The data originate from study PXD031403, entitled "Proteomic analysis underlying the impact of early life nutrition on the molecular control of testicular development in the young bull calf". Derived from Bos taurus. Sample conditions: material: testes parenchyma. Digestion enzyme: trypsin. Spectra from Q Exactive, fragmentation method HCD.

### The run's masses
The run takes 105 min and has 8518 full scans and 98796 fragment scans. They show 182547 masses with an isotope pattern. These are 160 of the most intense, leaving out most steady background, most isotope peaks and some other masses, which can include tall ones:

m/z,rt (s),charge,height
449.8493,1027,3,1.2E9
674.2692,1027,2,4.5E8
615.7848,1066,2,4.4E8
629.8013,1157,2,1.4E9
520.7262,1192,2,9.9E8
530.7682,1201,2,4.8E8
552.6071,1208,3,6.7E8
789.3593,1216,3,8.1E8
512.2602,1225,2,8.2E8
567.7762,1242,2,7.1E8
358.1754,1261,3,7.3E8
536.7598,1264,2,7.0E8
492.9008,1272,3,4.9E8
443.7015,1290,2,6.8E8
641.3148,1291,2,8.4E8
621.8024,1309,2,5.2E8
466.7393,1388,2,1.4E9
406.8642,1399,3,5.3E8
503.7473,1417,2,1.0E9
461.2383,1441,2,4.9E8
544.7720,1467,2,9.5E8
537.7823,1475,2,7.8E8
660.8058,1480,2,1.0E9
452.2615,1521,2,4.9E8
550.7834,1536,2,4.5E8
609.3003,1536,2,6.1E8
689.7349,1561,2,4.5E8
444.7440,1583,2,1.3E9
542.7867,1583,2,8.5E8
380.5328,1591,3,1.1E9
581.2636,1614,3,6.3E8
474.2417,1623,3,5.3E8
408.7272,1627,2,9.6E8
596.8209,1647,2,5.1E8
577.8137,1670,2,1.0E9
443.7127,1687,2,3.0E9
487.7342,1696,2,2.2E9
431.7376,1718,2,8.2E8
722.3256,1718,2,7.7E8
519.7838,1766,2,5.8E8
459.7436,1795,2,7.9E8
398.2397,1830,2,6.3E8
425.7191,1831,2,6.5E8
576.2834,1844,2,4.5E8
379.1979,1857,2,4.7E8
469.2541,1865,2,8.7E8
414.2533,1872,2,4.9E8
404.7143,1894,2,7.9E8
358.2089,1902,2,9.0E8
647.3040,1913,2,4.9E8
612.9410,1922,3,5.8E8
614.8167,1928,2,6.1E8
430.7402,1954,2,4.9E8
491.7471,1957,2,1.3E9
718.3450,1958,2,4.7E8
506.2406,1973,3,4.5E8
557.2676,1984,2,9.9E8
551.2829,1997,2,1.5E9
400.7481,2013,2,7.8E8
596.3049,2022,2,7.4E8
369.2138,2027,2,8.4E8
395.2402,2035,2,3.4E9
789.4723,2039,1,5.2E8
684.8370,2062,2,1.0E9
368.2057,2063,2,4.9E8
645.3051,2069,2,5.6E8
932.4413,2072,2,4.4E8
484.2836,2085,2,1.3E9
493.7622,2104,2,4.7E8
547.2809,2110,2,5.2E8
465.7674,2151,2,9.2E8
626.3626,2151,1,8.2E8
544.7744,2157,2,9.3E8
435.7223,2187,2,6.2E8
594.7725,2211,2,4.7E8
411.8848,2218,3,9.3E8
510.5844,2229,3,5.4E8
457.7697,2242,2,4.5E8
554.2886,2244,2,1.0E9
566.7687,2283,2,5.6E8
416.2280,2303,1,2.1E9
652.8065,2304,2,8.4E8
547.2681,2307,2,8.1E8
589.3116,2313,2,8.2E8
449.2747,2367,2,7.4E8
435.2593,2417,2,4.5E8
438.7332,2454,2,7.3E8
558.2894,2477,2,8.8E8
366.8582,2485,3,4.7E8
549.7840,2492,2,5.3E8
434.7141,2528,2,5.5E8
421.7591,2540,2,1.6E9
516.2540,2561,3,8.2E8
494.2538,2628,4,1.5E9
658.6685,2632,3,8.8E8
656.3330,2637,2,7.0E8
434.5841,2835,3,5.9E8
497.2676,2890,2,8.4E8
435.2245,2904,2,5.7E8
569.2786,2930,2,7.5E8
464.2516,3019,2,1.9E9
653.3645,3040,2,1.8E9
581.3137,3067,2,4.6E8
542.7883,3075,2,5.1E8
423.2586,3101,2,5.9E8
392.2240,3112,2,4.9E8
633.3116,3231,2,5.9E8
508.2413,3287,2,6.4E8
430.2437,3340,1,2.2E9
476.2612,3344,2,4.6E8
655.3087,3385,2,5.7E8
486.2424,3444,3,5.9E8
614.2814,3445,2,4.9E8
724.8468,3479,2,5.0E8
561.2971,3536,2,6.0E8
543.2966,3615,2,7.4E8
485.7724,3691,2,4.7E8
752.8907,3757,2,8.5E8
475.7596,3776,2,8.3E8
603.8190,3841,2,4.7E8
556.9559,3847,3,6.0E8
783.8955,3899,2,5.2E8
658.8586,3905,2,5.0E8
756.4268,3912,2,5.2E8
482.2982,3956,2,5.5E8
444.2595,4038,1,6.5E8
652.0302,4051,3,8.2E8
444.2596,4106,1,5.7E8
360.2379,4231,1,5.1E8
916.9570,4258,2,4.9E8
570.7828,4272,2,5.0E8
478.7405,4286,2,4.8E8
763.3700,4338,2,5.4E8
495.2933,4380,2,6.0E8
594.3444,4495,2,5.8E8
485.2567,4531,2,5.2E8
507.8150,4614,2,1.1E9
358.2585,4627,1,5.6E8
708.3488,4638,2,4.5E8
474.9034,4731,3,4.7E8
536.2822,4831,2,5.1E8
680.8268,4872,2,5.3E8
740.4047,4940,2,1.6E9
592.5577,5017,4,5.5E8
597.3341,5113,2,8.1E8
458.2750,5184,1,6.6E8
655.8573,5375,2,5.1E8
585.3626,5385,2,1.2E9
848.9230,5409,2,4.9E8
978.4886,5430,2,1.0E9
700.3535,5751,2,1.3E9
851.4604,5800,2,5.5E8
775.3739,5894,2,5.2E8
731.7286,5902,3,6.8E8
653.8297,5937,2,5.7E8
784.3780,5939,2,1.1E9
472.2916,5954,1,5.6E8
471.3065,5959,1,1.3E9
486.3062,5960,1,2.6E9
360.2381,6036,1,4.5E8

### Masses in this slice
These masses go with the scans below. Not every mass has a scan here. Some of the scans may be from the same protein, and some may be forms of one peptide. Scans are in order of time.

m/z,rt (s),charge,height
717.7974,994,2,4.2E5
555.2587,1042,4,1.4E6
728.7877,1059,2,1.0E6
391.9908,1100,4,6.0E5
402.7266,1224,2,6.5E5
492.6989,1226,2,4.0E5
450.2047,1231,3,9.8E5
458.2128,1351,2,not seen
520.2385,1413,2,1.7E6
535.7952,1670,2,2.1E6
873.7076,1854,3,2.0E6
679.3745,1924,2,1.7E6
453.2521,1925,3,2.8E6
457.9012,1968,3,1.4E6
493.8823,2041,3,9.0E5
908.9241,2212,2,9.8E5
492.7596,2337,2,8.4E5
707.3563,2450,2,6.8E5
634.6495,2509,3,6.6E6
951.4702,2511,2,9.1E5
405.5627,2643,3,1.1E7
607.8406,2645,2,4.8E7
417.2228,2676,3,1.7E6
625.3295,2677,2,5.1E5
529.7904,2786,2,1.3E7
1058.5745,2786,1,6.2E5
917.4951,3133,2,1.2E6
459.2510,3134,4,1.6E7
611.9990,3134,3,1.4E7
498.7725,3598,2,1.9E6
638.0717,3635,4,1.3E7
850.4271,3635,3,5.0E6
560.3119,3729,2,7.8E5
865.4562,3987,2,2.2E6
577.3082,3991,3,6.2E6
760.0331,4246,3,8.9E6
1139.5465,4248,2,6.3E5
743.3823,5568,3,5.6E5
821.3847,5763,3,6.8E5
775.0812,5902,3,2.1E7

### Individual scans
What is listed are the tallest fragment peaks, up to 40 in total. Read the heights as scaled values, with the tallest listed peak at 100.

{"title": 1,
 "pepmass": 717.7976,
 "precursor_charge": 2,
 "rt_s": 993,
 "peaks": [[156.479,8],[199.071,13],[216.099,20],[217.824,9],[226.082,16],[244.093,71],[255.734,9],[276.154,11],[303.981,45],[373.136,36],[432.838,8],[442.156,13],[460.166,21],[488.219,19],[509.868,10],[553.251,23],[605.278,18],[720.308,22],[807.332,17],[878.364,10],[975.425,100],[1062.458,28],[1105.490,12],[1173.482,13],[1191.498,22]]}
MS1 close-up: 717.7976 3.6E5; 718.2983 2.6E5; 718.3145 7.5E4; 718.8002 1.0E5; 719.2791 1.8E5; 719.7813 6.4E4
Ranking:
* NEESPASDEAEEK: 99%
Protein: Non-histone chromosomal protein HMG-14 (HMGN1, P02316)
Marked peaks: 975.425 is y9, 244.093 is b2, 373.136 is b3, 1062.458 is y10, 1191.498 is y11, 720.308 is y6, 460.166 is b4, 216.099 is a2, 488.219 is y9^2+, 605.278 is y5, 807.332 is y7, 226.082 is b2-H2O, 442.156 is b4-H2O, 1173.482 is y11-H2O, 276.154 is y2, 878.364 is y8

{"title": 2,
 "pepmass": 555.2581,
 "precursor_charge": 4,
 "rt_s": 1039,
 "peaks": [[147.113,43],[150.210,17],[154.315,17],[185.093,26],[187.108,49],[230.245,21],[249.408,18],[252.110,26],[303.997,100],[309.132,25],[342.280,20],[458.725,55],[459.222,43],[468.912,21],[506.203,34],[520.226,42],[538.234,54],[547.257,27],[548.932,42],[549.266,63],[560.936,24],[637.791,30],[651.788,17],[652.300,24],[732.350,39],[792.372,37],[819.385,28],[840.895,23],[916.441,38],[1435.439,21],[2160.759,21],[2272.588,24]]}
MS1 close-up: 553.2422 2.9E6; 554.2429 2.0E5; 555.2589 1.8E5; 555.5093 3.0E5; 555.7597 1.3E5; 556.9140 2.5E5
Ranking:
* GGHGAASPSEK[+58.0055]GAHPSGGADDVAK: 35%
Protein: Cytoskeleton associated protein 4 (CKAP4, F1ME65), if the peptide is right
Marked peaks: 458.725 is y10^2+, 538.234 is b7, 147.113 is y1, 520.226 is b7-H2O, 732.350 is y8, 916.441 is y10, 792.372 is y16^2+, 819.385 is y9, 185.093 is int SP, 252.110 is b3, 309.132 is b4, 560.936 is y17^3+, 840.895 is y17^2+, 651.788 is b14^2+

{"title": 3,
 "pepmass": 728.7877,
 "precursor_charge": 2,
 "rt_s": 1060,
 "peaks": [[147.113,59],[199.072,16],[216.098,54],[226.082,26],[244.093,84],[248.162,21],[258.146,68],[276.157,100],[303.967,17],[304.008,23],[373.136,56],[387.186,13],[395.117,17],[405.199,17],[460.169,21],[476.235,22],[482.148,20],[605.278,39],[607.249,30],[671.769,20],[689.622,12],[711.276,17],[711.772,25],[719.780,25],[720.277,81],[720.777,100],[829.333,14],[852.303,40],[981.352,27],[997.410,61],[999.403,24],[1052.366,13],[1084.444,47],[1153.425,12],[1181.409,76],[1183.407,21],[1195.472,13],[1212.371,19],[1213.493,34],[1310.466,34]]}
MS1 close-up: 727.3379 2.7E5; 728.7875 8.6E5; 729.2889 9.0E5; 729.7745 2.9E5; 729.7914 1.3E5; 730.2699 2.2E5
Against scan 1, this peptide measures about 21.98 Da heavier. Recurring here: that scan's b2, b3, b4, y2 and y5. Shifted by that mass: that scan's y9 to 997.410, y10 to 1084.444, y11 to 1213.493.
Ranking:
* NEESPASDEAEEK + a sodium ion in place of a proton (+21.982 Da) (site open): 90%
Protein: Non-histone chromosomal protein HMG-14 (HMGN1, P02316)
Marked peaks: 276.157 is y2, 720.777 is precursor-NH3^2+ 13C, 244.093 is b2, 720.277 is precursor-NH3^2+, 1181.409 is b11, 258.146 is y2-H2O, 997.410 is y9, 147.113 is y1, 373.136 is b3, 216.098 is a2, 1084.444 is y10, 852.303 is b8, 605.278 is y5, 1213.493 is y11, 1310.466 is b12, 607.249 is y11^2+, 981.352 is b9, 226.082 is b2-H2O, 719.780 is precursor-H2O^2+, 476.235 is y4, 460.169 is b4, 671.769 is y12^2+, 405.199 is y3, 829.333 is y7, 1052.366 is b10, 1195.472 is y11-H2O, 387.186 is y3-H2O, 1153.425 is a11

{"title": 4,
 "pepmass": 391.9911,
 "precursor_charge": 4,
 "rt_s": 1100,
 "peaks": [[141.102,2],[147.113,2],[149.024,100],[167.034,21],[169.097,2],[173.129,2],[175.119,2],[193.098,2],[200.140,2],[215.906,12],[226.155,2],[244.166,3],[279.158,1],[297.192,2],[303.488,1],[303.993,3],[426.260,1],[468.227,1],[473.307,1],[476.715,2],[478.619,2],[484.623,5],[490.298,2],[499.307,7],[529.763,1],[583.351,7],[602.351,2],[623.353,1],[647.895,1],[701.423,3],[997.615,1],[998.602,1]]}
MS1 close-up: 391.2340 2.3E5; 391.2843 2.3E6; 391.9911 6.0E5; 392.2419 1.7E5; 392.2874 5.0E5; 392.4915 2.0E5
Ranking:
* LSAKPAPAKVETKPK: 99%
Protein: Non-histone chromosomal protein HMG-14 (HMGN1, P02316)
Marked peaks: 499.307 is y9^2+, 583.351 is y11^2+, 484.623 is y14^3+, 244.166 is y2, 701.423 is y6, 602.351 is y5, 147.113 is y1, 226.155 is y2-H2O, 173.129 is a2, 490.298 is y9-H2O^2+, 997.615 is y9, 473.307 is y4

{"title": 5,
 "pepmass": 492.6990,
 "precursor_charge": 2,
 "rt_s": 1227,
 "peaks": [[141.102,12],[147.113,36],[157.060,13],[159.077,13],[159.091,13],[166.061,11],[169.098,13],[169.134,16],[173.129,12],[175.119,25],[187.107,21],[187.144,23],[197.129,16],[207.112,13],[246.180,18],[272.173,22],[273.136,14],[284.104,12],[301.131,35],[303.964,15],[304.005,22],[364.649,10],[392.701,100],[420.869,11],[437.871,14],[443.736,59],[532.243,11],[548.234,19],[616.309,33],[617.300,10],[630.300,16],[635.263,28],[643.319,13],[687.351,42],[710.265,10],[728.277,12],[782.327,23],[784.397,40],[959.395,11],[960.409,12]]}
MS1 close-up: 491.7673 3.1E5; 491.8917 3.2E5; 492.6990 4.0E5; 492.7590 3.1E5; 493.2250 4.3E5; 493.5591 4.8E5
Ranking:
* SDFSDEER: 90%
Protein: Complement C1s subcomponent (MASP1, Q08DW4)
Marked peaks: 635.263 is y5, 175.119 is y1, 782.327 is y6, 548.234 is y4

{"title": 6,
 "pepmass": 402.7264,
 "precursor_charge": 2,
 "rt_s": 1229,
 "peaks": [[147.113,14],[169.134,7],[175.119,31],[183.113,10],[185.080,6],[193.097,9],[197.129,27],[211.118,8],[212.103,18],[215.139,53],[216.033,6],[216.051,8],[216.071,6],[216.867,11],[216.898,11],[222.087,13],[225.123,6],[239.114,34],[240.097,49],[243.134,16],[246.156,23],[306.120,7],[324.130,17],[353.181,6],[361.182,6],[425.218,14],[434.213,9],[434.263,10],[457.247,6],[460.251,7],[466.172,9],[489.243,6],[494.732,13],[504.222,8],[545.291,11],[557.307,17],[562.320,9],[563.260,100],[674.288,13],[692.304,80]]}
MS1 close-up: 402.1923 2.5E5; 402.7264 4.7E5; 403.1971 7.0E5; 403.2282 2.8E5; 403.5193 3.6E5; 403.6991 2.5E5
Ranking:
* EIQTSVK: 95%
Protein: Cytoskeleton associated protein 4 (CKAP4, F1ME65)
Marked peaks: 215.139 is a2, 243.134 is b2, 147.113 is y1, 545.291 is y5-NH3, 434.263 is y4, 562.320 is y5, 353.181 is b3-H2O, 225.123 is b2-H2O

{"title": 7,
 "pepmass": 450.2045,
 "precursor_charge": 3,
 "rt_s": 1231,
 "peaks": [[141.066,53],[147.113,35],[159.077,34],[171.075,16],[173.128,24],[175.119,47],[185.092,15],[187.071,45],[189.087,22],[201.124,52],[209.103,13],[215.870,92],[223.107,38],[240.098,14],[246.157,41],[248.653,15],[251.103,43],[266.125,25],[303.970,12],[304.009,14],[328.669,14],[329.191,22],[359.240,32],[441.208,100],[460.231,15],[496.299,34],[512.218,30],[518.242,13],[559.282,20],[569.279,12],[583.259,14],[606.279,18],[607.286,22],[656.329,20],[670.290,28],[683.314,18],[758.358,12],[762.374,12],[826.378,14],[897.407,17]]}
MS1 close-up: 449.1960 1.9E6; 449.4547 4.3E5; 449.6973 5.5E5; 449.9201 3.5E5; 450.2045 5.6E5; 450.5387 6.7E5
Ranking:
* ADAGHAGVSASM[+15.9949]MK: 55%
* ADAGHAGVSASMM[+15.9949]K: 40%
Same sequence; the site is what is uncertain.
Protein: Spindlin 1 (SPIN1, E1BD88)
Marked peaks under the best match: 187.071 is b2, 147.113 is y1, 159.077 is a2, 512.218 is y4, 670.290 is y6, 266.125 is int AGH, 897.407 is y9, 826.378 is y8, 583.259 is y5, 240.098 is b3-H2O

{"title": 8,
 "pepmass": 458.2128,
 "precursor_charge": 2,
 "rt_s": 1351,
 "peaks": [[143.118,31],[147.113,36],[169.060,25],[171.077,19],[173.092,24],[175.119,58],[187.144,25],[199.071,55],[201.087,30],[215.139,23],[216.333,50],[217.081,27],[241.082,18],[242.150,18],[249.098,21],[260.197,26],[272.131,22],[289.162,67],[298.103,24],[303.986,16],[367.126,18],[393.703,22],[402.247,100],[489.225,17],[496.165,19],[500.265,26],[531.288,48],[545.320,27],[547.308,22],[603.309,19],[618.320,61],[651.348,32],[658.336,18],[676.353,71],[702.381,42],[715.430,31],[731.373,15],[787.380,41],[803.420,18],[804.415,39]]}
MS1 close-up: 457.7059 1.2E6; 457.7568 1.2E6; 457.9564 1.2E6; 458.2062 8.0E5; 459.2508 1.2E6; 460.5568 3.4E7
Ranking:
* [-17.0265]-QGESEINR: 99%
Protein: Cytoskeleton associated protein 4 (CKAP4, F1ME65)
Marked peaks: 402.247 is y3, 289.162 is y2, 618.320 is y5, 175.119 is y1, 531.288 is y4, 169.060 is b2, 298.103 is b3, 496.165 is b5-H2O, 367.126 is b4-H2O

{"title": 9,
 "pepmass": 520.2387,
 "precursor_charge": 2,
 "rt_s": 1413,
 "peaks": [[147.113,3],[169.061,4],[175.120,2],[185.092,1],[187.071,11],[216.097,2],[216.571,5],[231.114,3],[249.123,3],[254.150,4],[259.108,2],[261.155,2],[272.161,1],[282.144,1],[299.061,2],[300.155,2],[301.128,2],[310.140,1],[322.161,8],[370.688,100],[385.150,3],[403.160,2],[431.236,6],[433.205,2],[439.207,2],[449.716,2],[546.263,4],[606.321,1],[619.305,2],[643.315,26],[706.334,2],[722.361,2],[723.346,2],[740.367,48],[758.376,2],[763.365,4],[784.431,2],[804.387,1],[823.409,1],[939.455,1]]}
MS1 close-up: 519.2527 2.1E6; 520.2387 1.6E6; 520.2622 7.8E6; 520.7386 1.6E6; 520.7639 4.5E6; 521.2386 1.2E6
Ranking: not identified
Seems to contain ions of: EGIPPDQQR (2+), giving 175.120 is y1, 187.071 is b2, 300.155 is b3, 431.236 is y3, 546.263 is y4, 643.315 is y5, 740.367 is y6

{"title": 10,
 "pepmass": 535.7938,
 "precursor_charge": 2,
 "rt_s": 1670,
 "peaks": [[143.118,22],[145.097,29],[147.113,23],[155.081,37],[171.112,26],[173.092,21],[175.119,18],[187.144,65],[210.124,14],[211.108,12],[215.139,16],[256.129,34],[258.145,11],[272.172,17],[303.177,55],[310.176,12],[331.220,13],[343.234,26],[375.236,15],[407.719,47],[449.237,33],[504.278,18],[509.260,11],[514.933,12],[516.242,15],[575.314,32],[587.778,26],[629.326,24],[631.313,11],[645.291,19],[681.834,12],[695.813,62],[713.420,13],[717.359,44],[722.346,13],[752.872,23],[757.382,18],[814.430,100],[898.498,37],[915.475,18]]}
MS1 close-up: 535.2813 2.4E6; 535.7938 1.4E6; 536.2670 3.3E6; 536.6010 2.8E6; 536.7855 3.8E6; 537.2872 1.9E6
Ranking:
* TAGQQLEPVK: 90%
Protein: Secretory phospholipase A2 receptor (PLA2R1, P49259)
Marked peaks: 155.081 is b2-H2O, 898.498 is y8, 145.097 is a2, 343.234 is y3, 147.113 is y1, 173.092 is b2, 713.420 is y6
Probable second peptide in the scan: ERETLQQM[+15.9949]AEVTR (3+), giving 175.119 is y1, 375.236 is y3, 504.278 is y4, 516.242 is b4, 575.314 is y5, 629.326 is b5, 722.346 is y6, 757.382 is b6

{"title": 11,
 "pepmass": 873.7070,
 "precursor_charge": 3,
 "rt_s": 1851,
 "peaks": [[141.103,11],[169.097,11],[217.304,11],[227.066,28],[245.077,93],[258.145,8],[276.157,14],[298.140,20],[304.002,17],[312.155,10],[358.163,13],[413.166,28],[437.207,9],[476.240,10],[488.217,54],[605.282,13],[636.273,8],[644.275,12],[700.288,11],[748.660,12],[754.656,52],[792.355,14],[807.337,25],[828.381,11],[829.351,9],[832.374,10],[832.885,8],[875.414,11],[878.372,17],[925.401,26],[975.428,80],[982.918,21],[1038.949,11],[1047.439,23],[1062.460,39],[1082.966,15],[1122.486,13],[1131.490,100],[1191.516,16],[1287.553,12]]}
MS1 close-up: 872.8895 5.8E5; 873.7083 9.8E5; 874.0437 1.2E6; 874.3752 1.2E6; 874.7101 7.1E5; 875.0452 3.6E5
Relative to scan 1, this peptide measures about 1184.52 Da heavier. The peaks in common include scan 1's y2, y5, y7, y8, y9, y9^2+, y10 and y11.
Ranking:
* EDLPAEN[+0.9840]GETKNEESPASDEAEEK: 98%
Protein: Non-histone chromosomal protein HMG-14 (HMGN1, P02316)
Marked peaks: 1131.490 is y21^2+, 245.077 is b2, 975.428 is y9, 488.217 is y9^2+, 754.656 is y21^3+, 1062.460 is y10, 227.066 is b2-H2O, 413.166 is int PAEN[+0.9840], 925.401 is y17^2+, 807.337 is y7, 1047.439 is y19^2+, 982.918 is y18^2+, 298.140 is int PAE, 878.372 is y8, 1191.516 is y11, 1082.966 is y20^2+, 276.157 is y2, 792.355 is y22^3+, 358.163 is b3, 1122.486 is y21-H2O^2+, 605.282 is y5, 169.097 is int PA, 141.103 is int PA-CO, 476.240 is y4, 832.374 is y15^2+, 437.207 is b4-H2O, 258.145 is y2-H2O

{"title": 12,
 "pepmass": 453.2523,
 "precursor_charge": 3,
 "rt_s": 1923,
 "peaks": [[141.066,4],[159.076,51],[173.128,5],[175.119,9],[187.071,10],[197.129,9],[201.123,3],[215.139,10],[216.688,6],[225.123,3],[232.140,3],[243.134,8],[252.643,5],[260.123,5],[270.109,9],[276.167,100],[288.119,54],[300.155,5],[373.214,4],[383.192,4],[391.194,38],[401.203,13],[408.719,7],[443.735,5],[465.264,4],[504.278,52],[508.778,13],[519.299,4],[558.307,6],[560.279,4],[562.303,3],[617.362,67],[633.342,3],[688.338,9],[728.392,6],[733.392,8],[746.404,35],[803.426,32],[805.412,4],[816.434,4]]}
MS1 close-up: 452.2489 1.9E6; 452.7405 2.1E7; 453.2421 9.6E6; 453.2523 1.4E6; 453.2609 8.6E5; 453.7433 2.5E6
Ranking:
* ELVSLKQEQQR: 90%
Protein: Cytoskeleton associated protein 4 (CKAP4, F1ME65)
Marked peaks: 508.778 is y8^2+, 215.139 is a2, 175.119 is y1, 688.338 is y5, 243.134 is b2, 408.719 is y6^2+, 558.307 is y9^2+, 560.279 is y4, 465.264 is y7^2+, 816.434 is y6, 225.123 is b2-H2O

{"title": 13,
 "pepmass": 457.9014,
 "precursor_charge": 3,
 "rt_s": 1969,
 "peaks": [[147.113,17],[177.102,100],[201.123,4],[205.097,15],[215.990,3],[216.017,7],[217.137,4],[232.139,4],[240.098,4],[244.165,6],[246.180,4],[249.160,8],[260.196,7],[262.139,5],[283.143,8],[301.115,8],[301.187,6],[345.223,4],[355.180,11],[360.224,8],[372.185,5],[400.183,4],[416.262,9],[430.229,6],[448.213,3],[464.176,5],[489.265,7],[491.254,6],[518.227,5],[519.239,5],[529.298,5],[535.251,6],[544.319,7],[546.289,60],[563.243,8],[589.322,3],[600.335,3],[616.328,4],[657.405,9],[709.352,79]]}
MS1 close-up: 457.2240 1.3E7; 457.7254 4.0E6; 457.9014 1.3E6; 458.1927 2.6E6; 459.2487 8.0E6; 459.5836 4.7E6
Ranking:
* YLNPTDHGVVEK: 60%
Protein: Secretory phospholipase A2 receptor (PLA2R1, P49259), if the peptide is right
Marked peaks: 147.113 is y1, 249.160 is a2, 491.254 is y9^2+

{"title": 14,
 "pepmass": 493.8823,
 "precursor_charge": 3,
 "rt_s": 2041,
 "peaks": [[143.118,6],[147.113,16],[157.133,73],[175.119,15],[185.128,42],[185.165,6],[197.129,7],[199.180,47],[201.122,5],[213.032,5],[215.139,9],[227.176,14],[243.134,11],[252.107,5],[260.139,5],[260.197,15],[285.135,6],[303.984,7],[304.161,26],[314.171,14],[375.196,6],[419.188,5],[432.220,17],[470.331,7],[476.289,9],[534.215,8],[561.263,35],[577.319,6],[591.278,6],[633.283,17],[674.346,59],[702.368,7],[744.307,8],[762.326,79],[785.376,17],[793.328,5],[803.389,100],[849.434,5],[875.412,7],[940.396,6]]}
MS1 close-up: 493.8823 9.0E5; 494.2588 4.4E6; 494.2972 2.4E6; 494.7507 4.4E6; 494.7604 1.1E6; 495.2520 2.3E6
Ranking:
* TWNHFSDSEAER as its M+1 isotope: 85%
Marked peaks: 304.161 is y2, 175.119 is y1, 375.196 is y3, 940.396 is y8, 591.278 is y5, 793.328 is y7, 260.139 is a2

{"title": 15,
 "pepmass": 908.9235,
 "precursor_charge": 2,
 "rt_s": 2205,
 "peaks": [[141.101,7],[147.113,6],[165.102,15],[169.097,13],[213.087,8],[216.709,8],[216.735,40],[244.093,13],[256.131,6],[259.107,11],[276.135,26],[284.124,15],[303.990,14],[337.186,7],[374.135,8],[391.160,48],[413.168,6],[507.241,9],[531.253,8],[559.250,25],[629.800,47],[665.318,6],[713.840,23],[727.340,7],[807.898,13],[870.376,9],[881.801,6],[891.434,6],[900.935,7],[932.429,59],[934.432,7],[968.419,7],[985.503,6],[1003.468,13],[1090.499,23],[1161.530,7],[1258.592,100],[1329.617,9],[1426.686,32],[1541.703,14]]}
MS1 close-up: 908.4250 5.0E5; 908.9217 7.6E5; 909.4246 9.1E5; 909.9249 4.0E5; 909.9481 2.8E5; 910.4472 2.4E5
Ranking:
* FQDPAPASAPQEATDGSK: 99%
Protein: Protein phosphatase 6 regulatory subunit 1 (PPP6R1, G3N214)
Marked peaks: 1258.592 is y13, 932.429 is y9, 391.160 is b3, 629.800 is y13^2+, 1426.686 is y15, 276.135 is b2, 559.250 is b5, 1090.499 is y11, 713.840 is y15^2+, 284.124 is int DPA, 1541.703 is y16, 169.097 is int PA, 1003.468 is y10, 244.093 is int QD, 259.107 is b2-NH3, 507.241 is y5, 1329.617 is y14, 531.253 is a5, 213.087 is int DP, 374.135 is b3-NH3, 337.186 is int PAPA, 727.340 is b7, 1161.530 is y12, 141.101 is int PA-CO, 256.131 is int PAS, 665.318 is y14^2+, 147.113 is y1

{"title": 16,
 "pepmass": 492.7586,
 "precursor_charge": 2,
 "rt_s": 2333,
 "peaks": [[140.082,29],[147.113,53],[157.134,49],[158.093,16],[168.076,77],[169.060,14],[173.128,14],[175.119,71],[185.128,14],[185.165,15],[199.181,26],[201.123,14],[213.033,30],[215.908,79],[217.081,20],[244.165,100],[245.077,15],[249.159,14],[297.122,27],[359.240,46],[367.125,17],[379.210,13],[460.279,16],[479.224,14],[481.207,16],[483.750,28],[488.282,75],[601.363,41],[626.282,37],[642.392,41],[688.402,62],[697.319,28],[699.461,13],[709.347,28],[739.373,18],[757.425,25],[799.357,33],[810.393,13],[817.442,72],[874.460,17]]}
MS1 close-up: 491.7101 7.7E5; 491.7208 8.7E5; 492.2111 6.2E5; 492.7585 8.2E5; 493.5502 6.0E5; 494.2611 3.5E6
Ranking: none found

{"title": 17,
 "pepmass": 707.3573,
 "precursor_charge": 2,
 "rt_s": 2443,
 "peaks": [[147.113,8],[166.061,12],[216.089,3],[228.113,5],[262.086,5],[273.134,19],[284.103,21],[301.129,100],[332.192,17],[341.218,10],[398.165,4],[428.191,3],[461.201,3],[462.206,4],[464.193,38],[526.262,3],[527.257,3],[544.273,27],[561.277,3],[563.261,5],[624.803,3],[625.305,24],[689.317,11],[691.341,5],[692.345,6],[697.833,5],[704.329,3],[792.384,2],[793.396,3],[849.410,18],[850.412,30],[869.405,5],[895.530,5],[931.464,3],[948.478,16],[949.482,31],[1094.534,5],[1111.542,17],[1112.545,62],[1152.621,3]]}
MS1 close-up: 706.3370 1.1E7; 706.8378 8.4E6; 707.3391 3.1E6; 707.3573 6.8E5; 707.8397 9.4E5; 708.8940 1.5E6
Ranking:
* TC[+57.0215]EQGPSIVTPPK: 25%
Protein: Insulin-like growth factor-binding protein 7 (IGFBP7, F1MPP2), if the peptide is right
Marked peaks: 341.218 is y3, 147.113 is y1, 895.530 is y9, 262.086 is b2, 1152.621 is y11

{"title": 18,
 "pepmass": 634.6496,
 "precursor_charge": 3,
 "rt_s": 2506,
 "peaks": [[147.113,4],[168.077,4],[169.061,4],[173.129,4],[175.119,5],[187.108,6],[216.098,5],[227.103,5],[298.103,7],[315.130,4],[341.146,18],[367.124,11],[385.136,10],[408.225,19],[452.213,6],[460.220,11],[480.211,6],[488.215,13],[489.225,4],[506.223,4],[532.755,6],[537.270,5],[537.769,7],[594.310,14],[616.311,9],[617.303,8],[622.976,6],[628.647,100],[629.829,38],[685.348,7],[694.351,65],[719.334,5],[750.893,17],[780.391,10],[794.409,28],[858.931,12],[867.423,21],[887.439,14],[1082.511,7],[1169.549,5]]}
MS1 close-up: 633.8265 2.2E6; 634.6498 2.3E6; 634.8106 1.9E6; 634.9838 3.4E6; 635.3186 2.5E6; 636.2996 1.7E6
Ranking:
* QGESLEALRAQSEEQAR: 99%
Protein: Cytoskeleton associated protein 4 (CKAP4, F1ME65)
Marked peaks: 628.647 is precursor-H2O^3+, 694.351 is y12^2+, 629.829 is y11^2+, 794.409 is y14^2+, 750.893 is y13^2+, 594.310 is y10^2+, 887.439 is y16^2+, 858.931 is y15^2+, 385.136 is b4-NH3, 298.103 is b3-NH3, 537.769 is y9^2+, 685.348 is y12-H2O^2+, 719.334 is y6, 216.098 is int QS, 175.119 is y1, 169.061 is b2-NH3, 168.077 is b2-H2O, 315.130 is b3

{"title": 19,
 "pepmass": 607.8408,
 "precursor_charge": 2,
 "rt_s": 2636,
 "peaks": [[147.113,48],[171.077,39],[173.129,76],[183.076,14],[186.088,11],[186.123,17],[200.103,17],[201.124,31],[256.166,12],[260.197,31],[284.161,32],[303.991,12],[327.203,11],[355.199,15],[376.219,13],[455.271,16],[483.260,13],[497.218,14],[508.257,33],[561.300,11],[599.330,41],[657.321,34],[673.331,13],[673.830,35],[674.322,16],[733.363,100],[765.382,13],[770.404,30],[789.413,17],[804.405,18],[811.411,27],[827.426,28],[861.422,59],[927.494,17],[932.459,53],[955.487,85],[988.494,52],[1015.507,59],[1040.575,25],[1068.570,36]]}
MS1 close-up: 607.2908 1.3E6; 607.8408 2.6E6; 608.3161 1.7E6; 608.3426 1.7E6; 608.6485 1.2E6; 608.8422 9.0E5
Ranking:
* RLEEELGQLK: 99%
Protein: Cytoskeleton associated protein 4 (CKAP4, F1ME65)
Marked peaks: 955.487 is b8, 147.113 is y1, 599.330 is precursor-NH3^2+, 1068.570 is b9, 657.321 is b5, 260.197 is y2, 770.404 is b6, 827.426 is b7, 1040.575 is a9, 927.494 is a8

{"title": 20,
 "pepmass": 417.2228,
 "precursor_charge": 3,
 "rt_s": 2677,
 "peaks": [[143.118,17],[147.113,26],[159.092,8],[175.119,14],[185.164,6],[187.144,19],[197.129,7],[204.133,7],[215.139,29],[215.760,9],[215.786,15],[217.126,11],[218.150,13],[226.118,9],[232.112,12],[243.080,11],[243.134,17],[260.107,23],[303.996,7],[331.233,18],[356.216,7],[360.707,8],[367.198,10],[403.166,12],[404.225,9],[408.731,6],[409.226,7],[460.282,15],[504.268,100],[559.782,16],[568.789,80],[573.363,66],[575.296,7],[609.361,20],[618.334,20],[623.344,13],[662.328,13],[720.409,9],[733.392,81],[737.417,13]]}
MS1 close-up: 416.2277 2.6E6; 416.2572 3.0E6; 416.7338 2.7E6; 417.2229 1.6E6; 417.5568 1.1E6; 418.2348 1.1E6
Ranking:
* LEAERFESLR: 95%
Protein: Serine--tRNA ligase, cytoplasmic (SARS1, Q9GMB8)
Marked peaks: 568.789 is y9^2+, 215.139 is a2, 243.134 is b2, 559.782 is y9-H2O^2+, 175.119 is y1, 404.225 is y6^2+

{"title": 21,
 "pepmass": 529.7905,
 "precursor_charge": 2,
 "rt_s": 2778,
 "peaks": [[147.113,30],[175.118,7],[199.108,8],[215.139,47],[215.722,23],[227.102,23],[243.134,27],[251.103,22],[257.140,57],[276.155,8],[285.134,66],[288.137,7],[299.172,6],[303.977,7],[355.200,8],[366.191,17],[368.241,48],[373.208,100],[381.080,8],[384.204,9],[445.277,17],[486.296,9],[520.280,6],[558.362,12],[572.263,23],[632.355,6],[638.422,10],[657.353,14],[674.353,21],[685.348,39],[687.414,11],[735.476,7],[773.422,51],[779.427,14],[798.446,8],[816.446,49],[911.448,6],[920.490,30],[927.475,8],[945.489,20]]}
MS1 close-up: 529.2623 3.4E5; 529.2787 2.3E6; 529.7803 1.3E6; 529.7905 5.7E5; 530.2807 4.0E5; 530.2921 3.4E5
Ranking:
* LEEELGQLK: 99%
Protein: Cytoskeleton associated protein 4 (CKAP4, F1ME65)
Marked peaks: 816.446 is y7, 215.139 is a2, 147.113 is y1, 243.134 is b2, 945.489 is y8, 445.277 is y4, 558.362 is y5, 927.475 is y8-H2O, 299.172 is int LGQ
Probable second peptide in the scan: HFVGMLPEK (2+), giving 276.155 is y2, 285.134 is b2, 373.208 is y3, 384.204 is b3, 486.296 is y4, 572.263 is b5, 674.353 is y6, 685.348 is b6, 773.422 is y7, 911.448 is b8, 920.490 is y8

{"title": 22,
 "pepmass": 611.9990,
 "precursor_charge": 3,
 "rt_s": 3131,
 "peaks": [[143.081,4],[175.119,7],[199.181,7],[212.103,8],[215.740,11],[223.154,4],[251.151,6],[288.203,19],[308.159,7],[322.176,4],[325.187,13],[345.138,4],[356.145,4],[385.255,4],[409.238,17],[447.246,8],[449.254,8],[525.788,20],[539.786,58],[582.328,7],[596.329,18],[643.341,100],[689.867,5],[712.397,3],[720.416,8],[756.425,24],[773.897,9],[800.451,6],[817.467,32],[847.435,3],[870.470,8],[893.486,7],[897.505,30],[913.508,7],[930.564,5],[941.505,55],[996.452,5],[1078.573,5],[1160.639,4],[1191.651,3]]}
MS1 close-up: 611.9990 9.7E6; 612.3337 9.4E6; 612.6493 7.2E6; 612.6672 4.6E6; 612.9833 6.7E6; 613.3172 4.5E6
Ranking:
* ILRAEESAAHLPEEIR: 90%
Protein: Cytoskeleton associated protein 4 (CKAP4, F1ME65)
Marked peaks: 643.341 is y5, 539.786 is b10^2+, 941.505 is b9, 756.425 is y6, 288.203 is y2, 596.329 is b11^2+, 773.897 is b14^2+, 870.470 is b8, 447.246 is y7^2+, 893.486 is y7, 175.119 is y1, 199.181 is a2, 913.508 is a9, 251.151 is int HL, 1078.573 is b10, 223.154 is int HL-CO, 322.176 is y5^2+, 356.145 is int PEE, 1191.651 is b11, 712.397 is b6
Probable second peptide in the scan: AASDIAM[+15.9949]TELPPTHPIR (3+), giving 143.081 is b2, 345.138 is b4, 385.255 is y3, 720.416 is y6, 817.467 is y7, 1160.639 is y10

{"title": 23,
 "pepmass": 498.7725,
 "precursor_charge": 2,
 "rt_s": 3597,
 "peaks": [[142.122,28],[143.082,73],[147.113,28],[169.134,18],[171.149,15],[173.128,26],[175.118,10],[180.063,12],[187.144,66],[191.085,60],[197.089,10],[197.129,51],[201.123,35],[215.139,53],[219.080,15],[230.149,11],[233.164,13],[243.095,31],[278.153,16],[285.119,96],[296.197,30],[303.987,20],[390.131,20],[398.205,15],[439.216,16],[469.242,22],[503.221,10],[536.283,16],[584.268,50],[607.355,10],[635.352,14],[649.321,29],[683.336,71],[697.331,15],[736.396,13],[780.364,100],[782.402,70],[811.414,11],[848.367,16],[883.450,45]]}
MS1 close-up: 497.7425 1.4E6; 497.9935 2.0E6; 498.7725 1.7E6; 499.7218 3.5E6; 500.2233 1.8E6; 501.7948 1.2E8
Ranking:
* ITVVDALHE: 99%
Protein: Insulin-like growth factor-binding protein 7 (IGFBP7, F1MPP2)
Marked peaks: 285.119 is y2, 683.336 is y6, 782.402 is y7, 187.144 is a2, 215.139 is b2, 197.129 is b2-H2O, 584.268 is y5, 883.450 is y8, 201.123 is int TV, 296.197 is b3-H2O, 173.128 is int TV-CO, 469.242 is y4, 398.205 is y3

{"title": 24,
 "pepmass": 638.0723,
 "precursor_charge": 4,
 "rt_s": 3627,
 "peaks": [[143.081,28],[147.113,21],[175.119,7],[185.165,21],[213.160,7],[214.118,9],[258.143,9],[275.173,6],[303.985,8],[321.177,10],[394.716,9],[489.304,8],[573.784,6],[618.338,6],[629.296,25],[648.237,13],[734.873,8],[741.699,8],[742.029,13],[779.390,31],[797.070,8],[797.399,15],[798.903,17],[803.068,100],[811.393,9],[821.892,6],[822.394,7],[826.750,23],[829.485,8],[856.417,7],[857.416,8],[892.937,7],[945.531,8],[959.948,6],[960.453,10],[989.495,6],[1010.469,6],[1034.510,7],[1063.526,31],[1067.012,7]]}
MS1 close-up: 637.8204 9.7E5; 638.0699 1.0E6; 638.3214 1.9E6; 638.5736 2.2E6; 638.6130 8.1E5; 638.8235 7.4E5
Ranking:
* AAALRPEEDGAFRP[+15.9949]SEAFETLQK: 70%
Protein: Cytoskeleton associated protein 4 (CKAP4, F1ME65), if the peptide is right
Marked peaks: 803.068 is y21^3+, 1063.526 is b11-H2O, 779.390 is y20^3+, 143.081 is b2, 826.750 is y22^3+, 147.113 is y1, 798.903 is y14^2+, 742.029 is y19^3+ 13C, 214.118 is b3, 258.143 is y2-NH3, 489.304 is y4, 734.873 is y12^2+, 741.699 is y19^3+, 857.416 is b16^2+, 1034.510 is y9-H2O, 892.937 is b17^2+, 856.417 is y15^2+, 275.173 is y2, 618.338 is y5

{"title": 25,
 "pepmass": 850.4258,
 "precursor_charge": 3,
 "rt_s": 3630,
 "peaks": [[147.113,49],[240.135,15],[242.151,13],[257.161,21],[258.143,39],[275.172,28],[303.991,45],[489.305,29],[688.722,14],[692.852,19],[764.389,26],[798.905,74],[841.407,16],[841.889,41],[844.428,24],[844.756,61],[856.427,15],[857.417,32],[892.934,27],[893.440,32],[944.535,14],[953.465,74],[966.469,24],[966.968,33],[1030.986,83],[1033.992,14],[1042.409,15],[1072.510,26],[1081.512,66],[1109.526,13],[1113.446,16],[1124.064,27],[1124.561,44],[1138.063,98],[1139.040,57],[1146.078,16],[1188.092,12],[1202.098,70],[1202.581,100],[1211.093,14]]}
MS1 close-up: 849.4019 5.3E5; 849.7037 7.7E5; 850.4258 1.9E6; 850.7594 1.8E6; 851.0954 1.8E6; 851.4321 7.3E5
Ranking:
* AAALRPEEDGAFRP[+15.9949]SEAFETLQK: 70%
Protein: Cytoskeleton associated protein 4 (CKAP4, F1ME65), if the peptide is right
Marked peaks: 1138.063 is b21^2+, 1030.986 is b19^2+, 953.465 is b9, 798.905 is y14^2+, 1202.098 is b22^2+, 1081.512 is b11, 844.756 is precursor-NH3^3+, 147.113 is y1, 258.143 is y2-NH3, 966.968 is b18^2+ 13C, 893.440 is b17^2+ 13C, 857.417 is b16^2+, 489.305 is y4, 275.172 is y2, 892.934 is b17^2+, 1072.510 is b20-H2O^2+, 844.428 is precursor-H2O^3+, 966.469 is b18^2+, 257.161 is y2-H2O, 692.852 is b13^2+, 856.427 is y15^2+, 1033.992 is y18^2+, 242.151 is b5^2+

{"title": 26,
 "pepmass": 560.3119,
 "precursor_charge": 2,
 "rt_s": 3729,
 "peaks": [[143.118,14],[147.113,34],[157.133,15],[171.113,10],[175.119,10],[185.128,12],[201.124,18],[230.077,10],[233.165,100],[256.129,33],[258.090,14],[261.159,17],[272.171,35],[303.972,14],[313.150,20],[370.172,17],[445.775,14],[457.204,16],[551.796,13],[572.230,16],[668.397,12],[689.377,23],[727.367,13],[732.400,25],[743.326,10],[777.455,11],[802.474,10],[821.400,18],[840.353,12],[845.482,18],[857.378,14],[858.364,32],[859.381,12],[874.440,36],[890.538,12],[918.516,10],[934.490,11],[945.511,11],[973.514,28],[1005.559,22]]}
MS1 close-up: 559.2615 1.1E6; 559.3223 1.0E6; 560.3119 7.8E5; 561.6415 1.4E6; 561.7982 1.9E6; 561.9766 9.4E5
Ranking:
* NDLDRLFVK: 99%
Protein: Cytoskeleton associated protein 4 (CKAP4, F1ME65)
Marked peaks: 874.440 is b7, 147.113 is y1, 973.514 is b8, 1005.559 is y8, 445.775 is y7^2+, 727.367 is b6, 551.796 is precursor-NH3^2+, 890.538 is y7, 945.511 is a8, 777.455 is y6, 230.077 is b2

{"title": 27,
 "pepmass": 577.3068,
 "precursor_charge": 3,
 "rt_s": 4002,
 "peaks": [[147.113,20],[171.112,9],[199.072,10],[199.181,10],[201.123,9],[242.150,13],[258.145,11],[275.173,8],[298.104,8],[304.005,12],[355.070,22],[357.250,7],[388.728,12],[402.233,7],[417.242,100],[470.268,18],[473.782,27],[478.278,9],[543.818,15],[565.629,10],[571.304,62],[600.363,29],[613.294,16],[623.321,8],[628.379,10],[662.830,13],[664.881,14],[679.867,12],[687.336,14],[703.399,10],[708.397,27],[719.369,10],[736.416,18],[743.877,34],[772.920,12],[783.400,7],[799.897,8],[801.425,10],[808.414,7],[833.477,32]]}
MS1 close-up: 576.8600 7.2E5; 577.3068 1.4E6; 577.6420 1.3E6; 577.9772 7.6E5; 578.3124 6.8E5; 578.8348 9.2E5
Ranking:
* QGESEINRISEVLQK: 99%
Protein: Cytoskeleton associated protein 4 (CKAP4, F1ME65)
Marked peaks: 571.304 is precursor-H2O^3+, 600.363 is y10^2+, 708.397 is y12^2+, 147.113 is y1, 613.294 is b11-H2O^2+, 543.818 is y9^2+, 664.881 is y11^2+, 662.830 is b12-H2O^2+, 242.150 is int LQ, 772.920 is y13^2+, 258.145 is y2-NH3, 703.399 is y6, 719.369 is b13-H2O^2+, 801.425 is y14^2+, 201.123 is int IS, 478.278 is y8-NH3^2+, 275.173 is y2, 298.104 is b3-NH3, 783.400 is b14-H2O^2+

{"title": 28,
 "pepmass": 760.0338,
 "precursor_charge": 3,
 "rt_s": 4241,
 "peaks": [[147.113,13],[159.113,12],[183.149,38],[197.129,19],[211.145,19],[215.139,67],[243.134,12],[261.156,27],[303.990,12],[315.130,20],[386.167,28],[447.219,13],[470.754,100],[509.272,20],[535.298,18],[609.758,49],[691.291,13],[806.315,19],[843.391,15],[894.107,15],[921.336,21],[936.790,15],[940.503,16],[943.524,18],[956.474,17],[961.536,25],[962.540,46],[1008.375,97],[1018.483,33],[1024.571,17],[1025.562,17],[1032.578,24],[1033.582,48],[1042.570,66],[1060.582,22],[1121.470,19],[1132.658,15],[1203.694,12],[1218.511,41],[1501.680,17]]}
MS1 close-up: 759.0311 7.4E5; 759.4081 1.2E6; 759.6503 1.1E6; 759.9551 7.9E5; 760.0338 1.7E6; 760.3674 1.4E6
Ranking:
* EIGNLLHPSVPISDDEDADNK: 99%
Protein: Serine--tRNA ligase, cytoplasmic (SARS1, Q9GMB8)
Marked peaks: 1008.375 is y9, 215.139 is a2, 1042.570 is b10-H2O, 609.758 is y11^2+, 1218.511 is y11, 183.149 is int PI-CO, 1018.483 is y19^2+, 261.156 is y2, 1032.578 is a10, 1060.582 is b10, 921.336 is y8, 509.272 is b5-H2O, 806.315 is y7, 1121.470 is y10, 197.129 is int VP, 211.145 is int PI, 1501.680 is y14, 147.113 is y1, 447.219 is y4, 691.291 is y6, 243.134 is b2

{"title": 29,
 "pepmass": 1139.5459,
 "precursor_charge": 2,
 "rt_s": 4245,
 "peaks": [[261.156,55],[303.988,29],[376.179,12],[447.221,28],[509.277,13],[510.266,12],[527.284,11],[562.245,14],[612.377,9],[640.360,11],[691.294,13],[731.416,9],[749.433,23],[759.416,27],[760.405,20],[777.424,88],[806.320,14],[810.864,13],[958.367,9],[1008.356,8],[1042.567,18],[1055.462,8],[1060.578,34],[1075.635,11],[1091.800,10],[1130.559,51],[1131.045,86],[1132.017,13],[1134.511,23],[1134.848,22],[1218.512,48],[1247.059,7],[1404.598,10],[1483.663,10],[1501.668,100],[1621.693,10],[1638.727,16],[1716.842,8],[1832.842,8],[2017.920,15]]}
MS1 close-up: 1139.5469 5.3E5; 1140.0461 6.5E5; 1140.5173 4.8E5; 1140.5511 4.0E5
The same neutral mass as scan 28, at another charge and at about the same time. Shared peaks include that scan's b10, y2, y4, y6, y7, y11 and y14.
Ranking:
* EIGNLLHPSVPISDDEDADNK: 99%
Protein: Serine--tRNA ligase, cytoplasmic (SARS1, Q9GMB8)
Marked peaks: 1501.668 is y14, 777.424 is b7, 1131.045 is precursor-NH3^2+, 261.156 is y2, 1218.512 is y11, 1060.578 is b10, 447.221 is y4, 759.416 is b7-H2O, 749.433 is a7, 760.405 is b7-NH3, 1042.567 is b10-H2O, 1638.727 is y15, 2017.920 is b19, 806.320 is y7, 562.245 is y5, 810.864 is y15-H2O^2+, 509.277 is b5-H2O, 691.294 is y6, 376.179 is y3, 640.360 is b6, 527.284 is b5, 1621.693 is y15-NH3, 1404.598 is y13, 1483.663 is y14-H2O, 1716.842 is b16

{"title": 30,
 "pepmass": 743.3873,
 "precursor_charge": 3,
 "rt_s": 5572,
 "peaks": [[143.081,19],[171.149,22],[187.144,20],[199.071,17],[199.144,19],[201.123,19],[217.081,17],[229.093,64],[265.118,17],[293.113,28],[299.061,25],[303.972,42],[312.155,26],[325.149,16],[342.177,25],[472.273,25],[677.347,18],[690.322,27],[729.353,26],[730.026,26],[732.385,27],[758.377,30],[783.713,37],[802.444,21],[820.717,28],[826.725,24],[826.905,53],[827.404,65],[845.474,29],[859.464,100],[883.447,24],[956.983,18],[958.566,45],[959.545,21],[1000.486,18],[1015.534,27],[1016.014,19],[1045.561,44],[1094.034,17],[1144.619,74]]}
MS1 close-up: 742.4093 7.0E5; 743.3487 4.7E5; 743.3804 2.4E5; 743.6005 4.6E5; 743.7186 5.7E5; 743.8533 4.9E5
Ranking:
* AAEPAASC[+57.0215]QALLSVGDLQASLR: 60%
Protein: Protein phosphatase 6 regulatory subunit 1 (PPP6R1, G3N214), if the peptide is right
Marked peaks: 859.464 is y8, 1045.561 is y10, 802.444 is y7, 143.081 is b2

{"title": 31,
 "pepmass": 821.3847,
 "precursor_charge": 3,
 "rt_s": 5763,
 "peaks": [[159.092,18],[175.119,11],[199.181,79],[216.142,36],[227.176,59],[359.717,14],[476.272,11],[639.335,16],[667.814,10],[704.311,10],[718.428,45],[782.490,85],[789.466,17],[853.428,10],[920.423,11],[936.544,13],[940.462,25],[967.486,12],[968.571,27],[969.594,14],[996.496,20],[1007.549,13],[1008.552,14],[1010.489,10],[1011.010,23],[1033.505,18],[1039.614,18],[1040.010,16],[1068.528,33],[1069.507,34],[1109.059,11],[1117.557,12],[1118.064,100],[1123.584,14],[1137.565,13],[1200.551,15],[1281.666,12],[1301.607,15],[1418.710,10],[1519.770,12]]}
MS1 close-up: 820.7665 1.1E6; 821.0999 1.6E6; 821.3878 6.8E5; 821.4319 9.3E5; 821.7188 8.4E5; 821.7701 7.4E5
Ranking:
* DM[+15.9949]EALRSTIQTMESDVYTEVK: 90%
Protein: Cytoskeleton associated protein 4 (CKAP4, F1ME65)
Marked peaks: 1069.507 is y9, 940.462 is y8, 1033.505 is b9, 639.335 is y5, 1301.607 is y11, 1200.551 is y10, 476.272 is y4, 920.423 is b8, 853.428 is y7

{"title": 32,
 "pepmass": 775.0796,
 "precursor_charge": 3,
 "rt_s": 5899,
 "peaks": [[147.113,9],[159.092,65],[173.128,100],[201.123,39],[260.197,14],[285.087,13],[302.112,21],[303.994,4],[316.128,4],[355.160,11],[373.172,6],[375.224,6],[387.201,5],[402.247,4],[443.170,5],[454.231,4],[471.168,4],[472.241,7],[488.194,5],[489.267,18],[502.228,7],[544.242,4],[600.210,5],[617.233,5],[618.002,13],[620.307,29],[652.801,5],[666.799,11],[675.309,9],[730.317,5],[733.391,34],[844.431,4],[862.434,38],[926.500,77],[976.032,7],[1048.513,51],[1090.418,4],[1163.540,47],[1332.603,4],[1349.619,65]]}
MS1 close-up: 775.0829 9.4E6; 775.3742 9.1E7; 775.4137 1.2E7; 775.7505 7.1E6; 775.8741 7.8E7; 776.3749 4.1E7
Ranking:
* EATAVPPQDLLDRLSSLDNLR: 60%
Protein: Cytoskeleton associated protein 4 (CKAP4, F1ME65), if the peptide is right
Marked peaks: 926.500 is y16^2+, 355.160 is b4-H2O, 472.241 is b5, 976.032 is y17^2+, 373.172 is b4, 402.247 is y3, 454.231 is b5-H2O

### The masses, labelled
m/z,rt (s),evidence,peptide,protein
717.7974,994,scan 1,NEESPASDEAEEK,HMGN1
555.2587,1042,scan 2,GGHGAASPSEK[+58.0055]GAHPSGGADDVAK (only a guess),"CKAP4, if the peptide is right"
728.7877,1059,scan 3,NEESPASDEAEEK with a sodium ion in place of a proton (+21.982 Da); the site is not settled,HMGN1
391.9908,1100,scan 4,LSAKPAPAKVETKPK,HMGN1
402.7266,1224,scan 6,EIQTSVK,CKAP4
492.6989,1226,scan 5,SDFSDEER,MASP1
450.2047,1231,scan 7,ADAGHAGVSASM[+15.9949]MK (site uncertain),SPIN1
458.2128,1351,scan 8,[-17.0265]-QGESEINR,CKAP4
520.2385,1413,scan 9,unknown,-
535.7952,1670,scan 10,TAGQQLEPVK,PLA2R1
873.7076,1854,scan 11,EDLPAEN[+0.9840]GETKNEESPASDEAEEK,HMGN1
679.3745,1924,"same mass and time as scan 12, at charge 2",ELVSLKQEQQR,CKAP4
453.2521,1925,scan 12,ELVSLKQEQQR,CKAP4
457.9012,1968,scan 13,YLNPTDHGVVEK (uncertain),"PLA2R1, if the peptide is right"
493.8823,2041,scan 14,TWNHFSDSEAER as its M+1 isotope,-
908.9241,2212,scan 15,FQDPAPASAPQEATDGSK,PPP6R1
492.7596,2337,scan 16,unknown,-
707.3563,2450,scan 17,TC[+57.0215]EQGPSIVTPPK (only a guess),"IGFBP7, if the peptide is right"
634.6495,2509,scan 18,QGESLEALRAQSEEQAR,CKAP4
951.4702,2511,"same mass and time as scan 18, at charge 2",QGESLEALRAQSEEQAR,CKAP4
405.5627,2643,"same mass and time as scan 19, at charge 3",RLEEELGQLK,CKAP4
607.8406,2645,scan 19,RLEEELGQLK,CKAP4
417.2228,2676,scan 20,LEAERFESLR,SARS1
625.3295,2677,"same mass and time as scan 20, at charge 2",LEAERFESLR,SARS1
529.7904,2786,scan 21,LEEELGQLK,CKAP4
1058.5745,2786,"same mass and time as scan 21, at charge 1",LEEELGQLK,CKAP4
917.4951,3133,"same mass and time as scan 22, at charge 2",ILRAEESAAHLPEEIR,CKAP4
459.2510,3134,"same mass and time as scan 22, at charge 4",ILRAEESAAHLPEEIR,CKAP4
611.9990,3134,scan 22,ILRAEESAAHLPEEIR,CKAP4
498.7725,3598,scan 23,ITVVDALHE,IGFBP7
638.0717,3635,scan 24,AAALRPEEDGAFRP[+15.9949]SEAFETLQK (uncertain),"CKAP4, if the peptide is right"
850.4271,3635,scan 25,AAALRPEEDGAFRP[+15.9949]SEAFETLQK (uncertain),"CKAP4, if the peptide is right"
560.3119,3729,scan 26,NDLDRLFVK,CKAP4
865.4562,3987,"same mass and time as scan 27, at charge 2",QGESEINRISEVLQK,CKAP4
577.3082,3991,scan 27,QGESEINRISEVLQK,CKAP4
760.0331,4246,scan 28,EIGNLLHPSVPISDDEDADNK,SARS1
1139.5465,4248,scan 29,EIGNLLHPSVPISDDEDADNK,SARS1
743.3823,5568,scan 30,AAEPAASC[+57.0215]QALLSVGDLQASLR (uncertain),"PPP6R1, if the peptide is right"
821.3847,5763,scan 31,DM[+15.9949]EALRSTIQTMESDVYTEVK,CKAP4
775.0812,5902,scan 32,EATAVPPQDLLDRLSSLDNLR (uncertain),"CKAP4, if the peptide is right"

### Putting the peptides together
- Scans 1, 3, 4 and 11: 3 peptides of Non-histone chromosomal protein HMG-14 (HMGN1, P02316). These scans cover residues 24-38 and 73-96 of its 101 residues.
- Scans 6, 8, 12, 18, 19, 21, 22, 26, 27 and 31: 10 peptides of Cytoskeleton associated protein 4 (CKAP4, F1ME65). These scans cover residues 182-196, 285-291, 296-327, 346-371, 420-436 and 573-581 of its 589 residues. Scans 2, 24, 25 and 32 may belong here too.
- Scans 20, 28 and 29: 2 peptides of Serine--tRNA ligase, cytoplasmic (SARS1, Q9GMB8). These scans cover residues 124-154 of its 514 residues.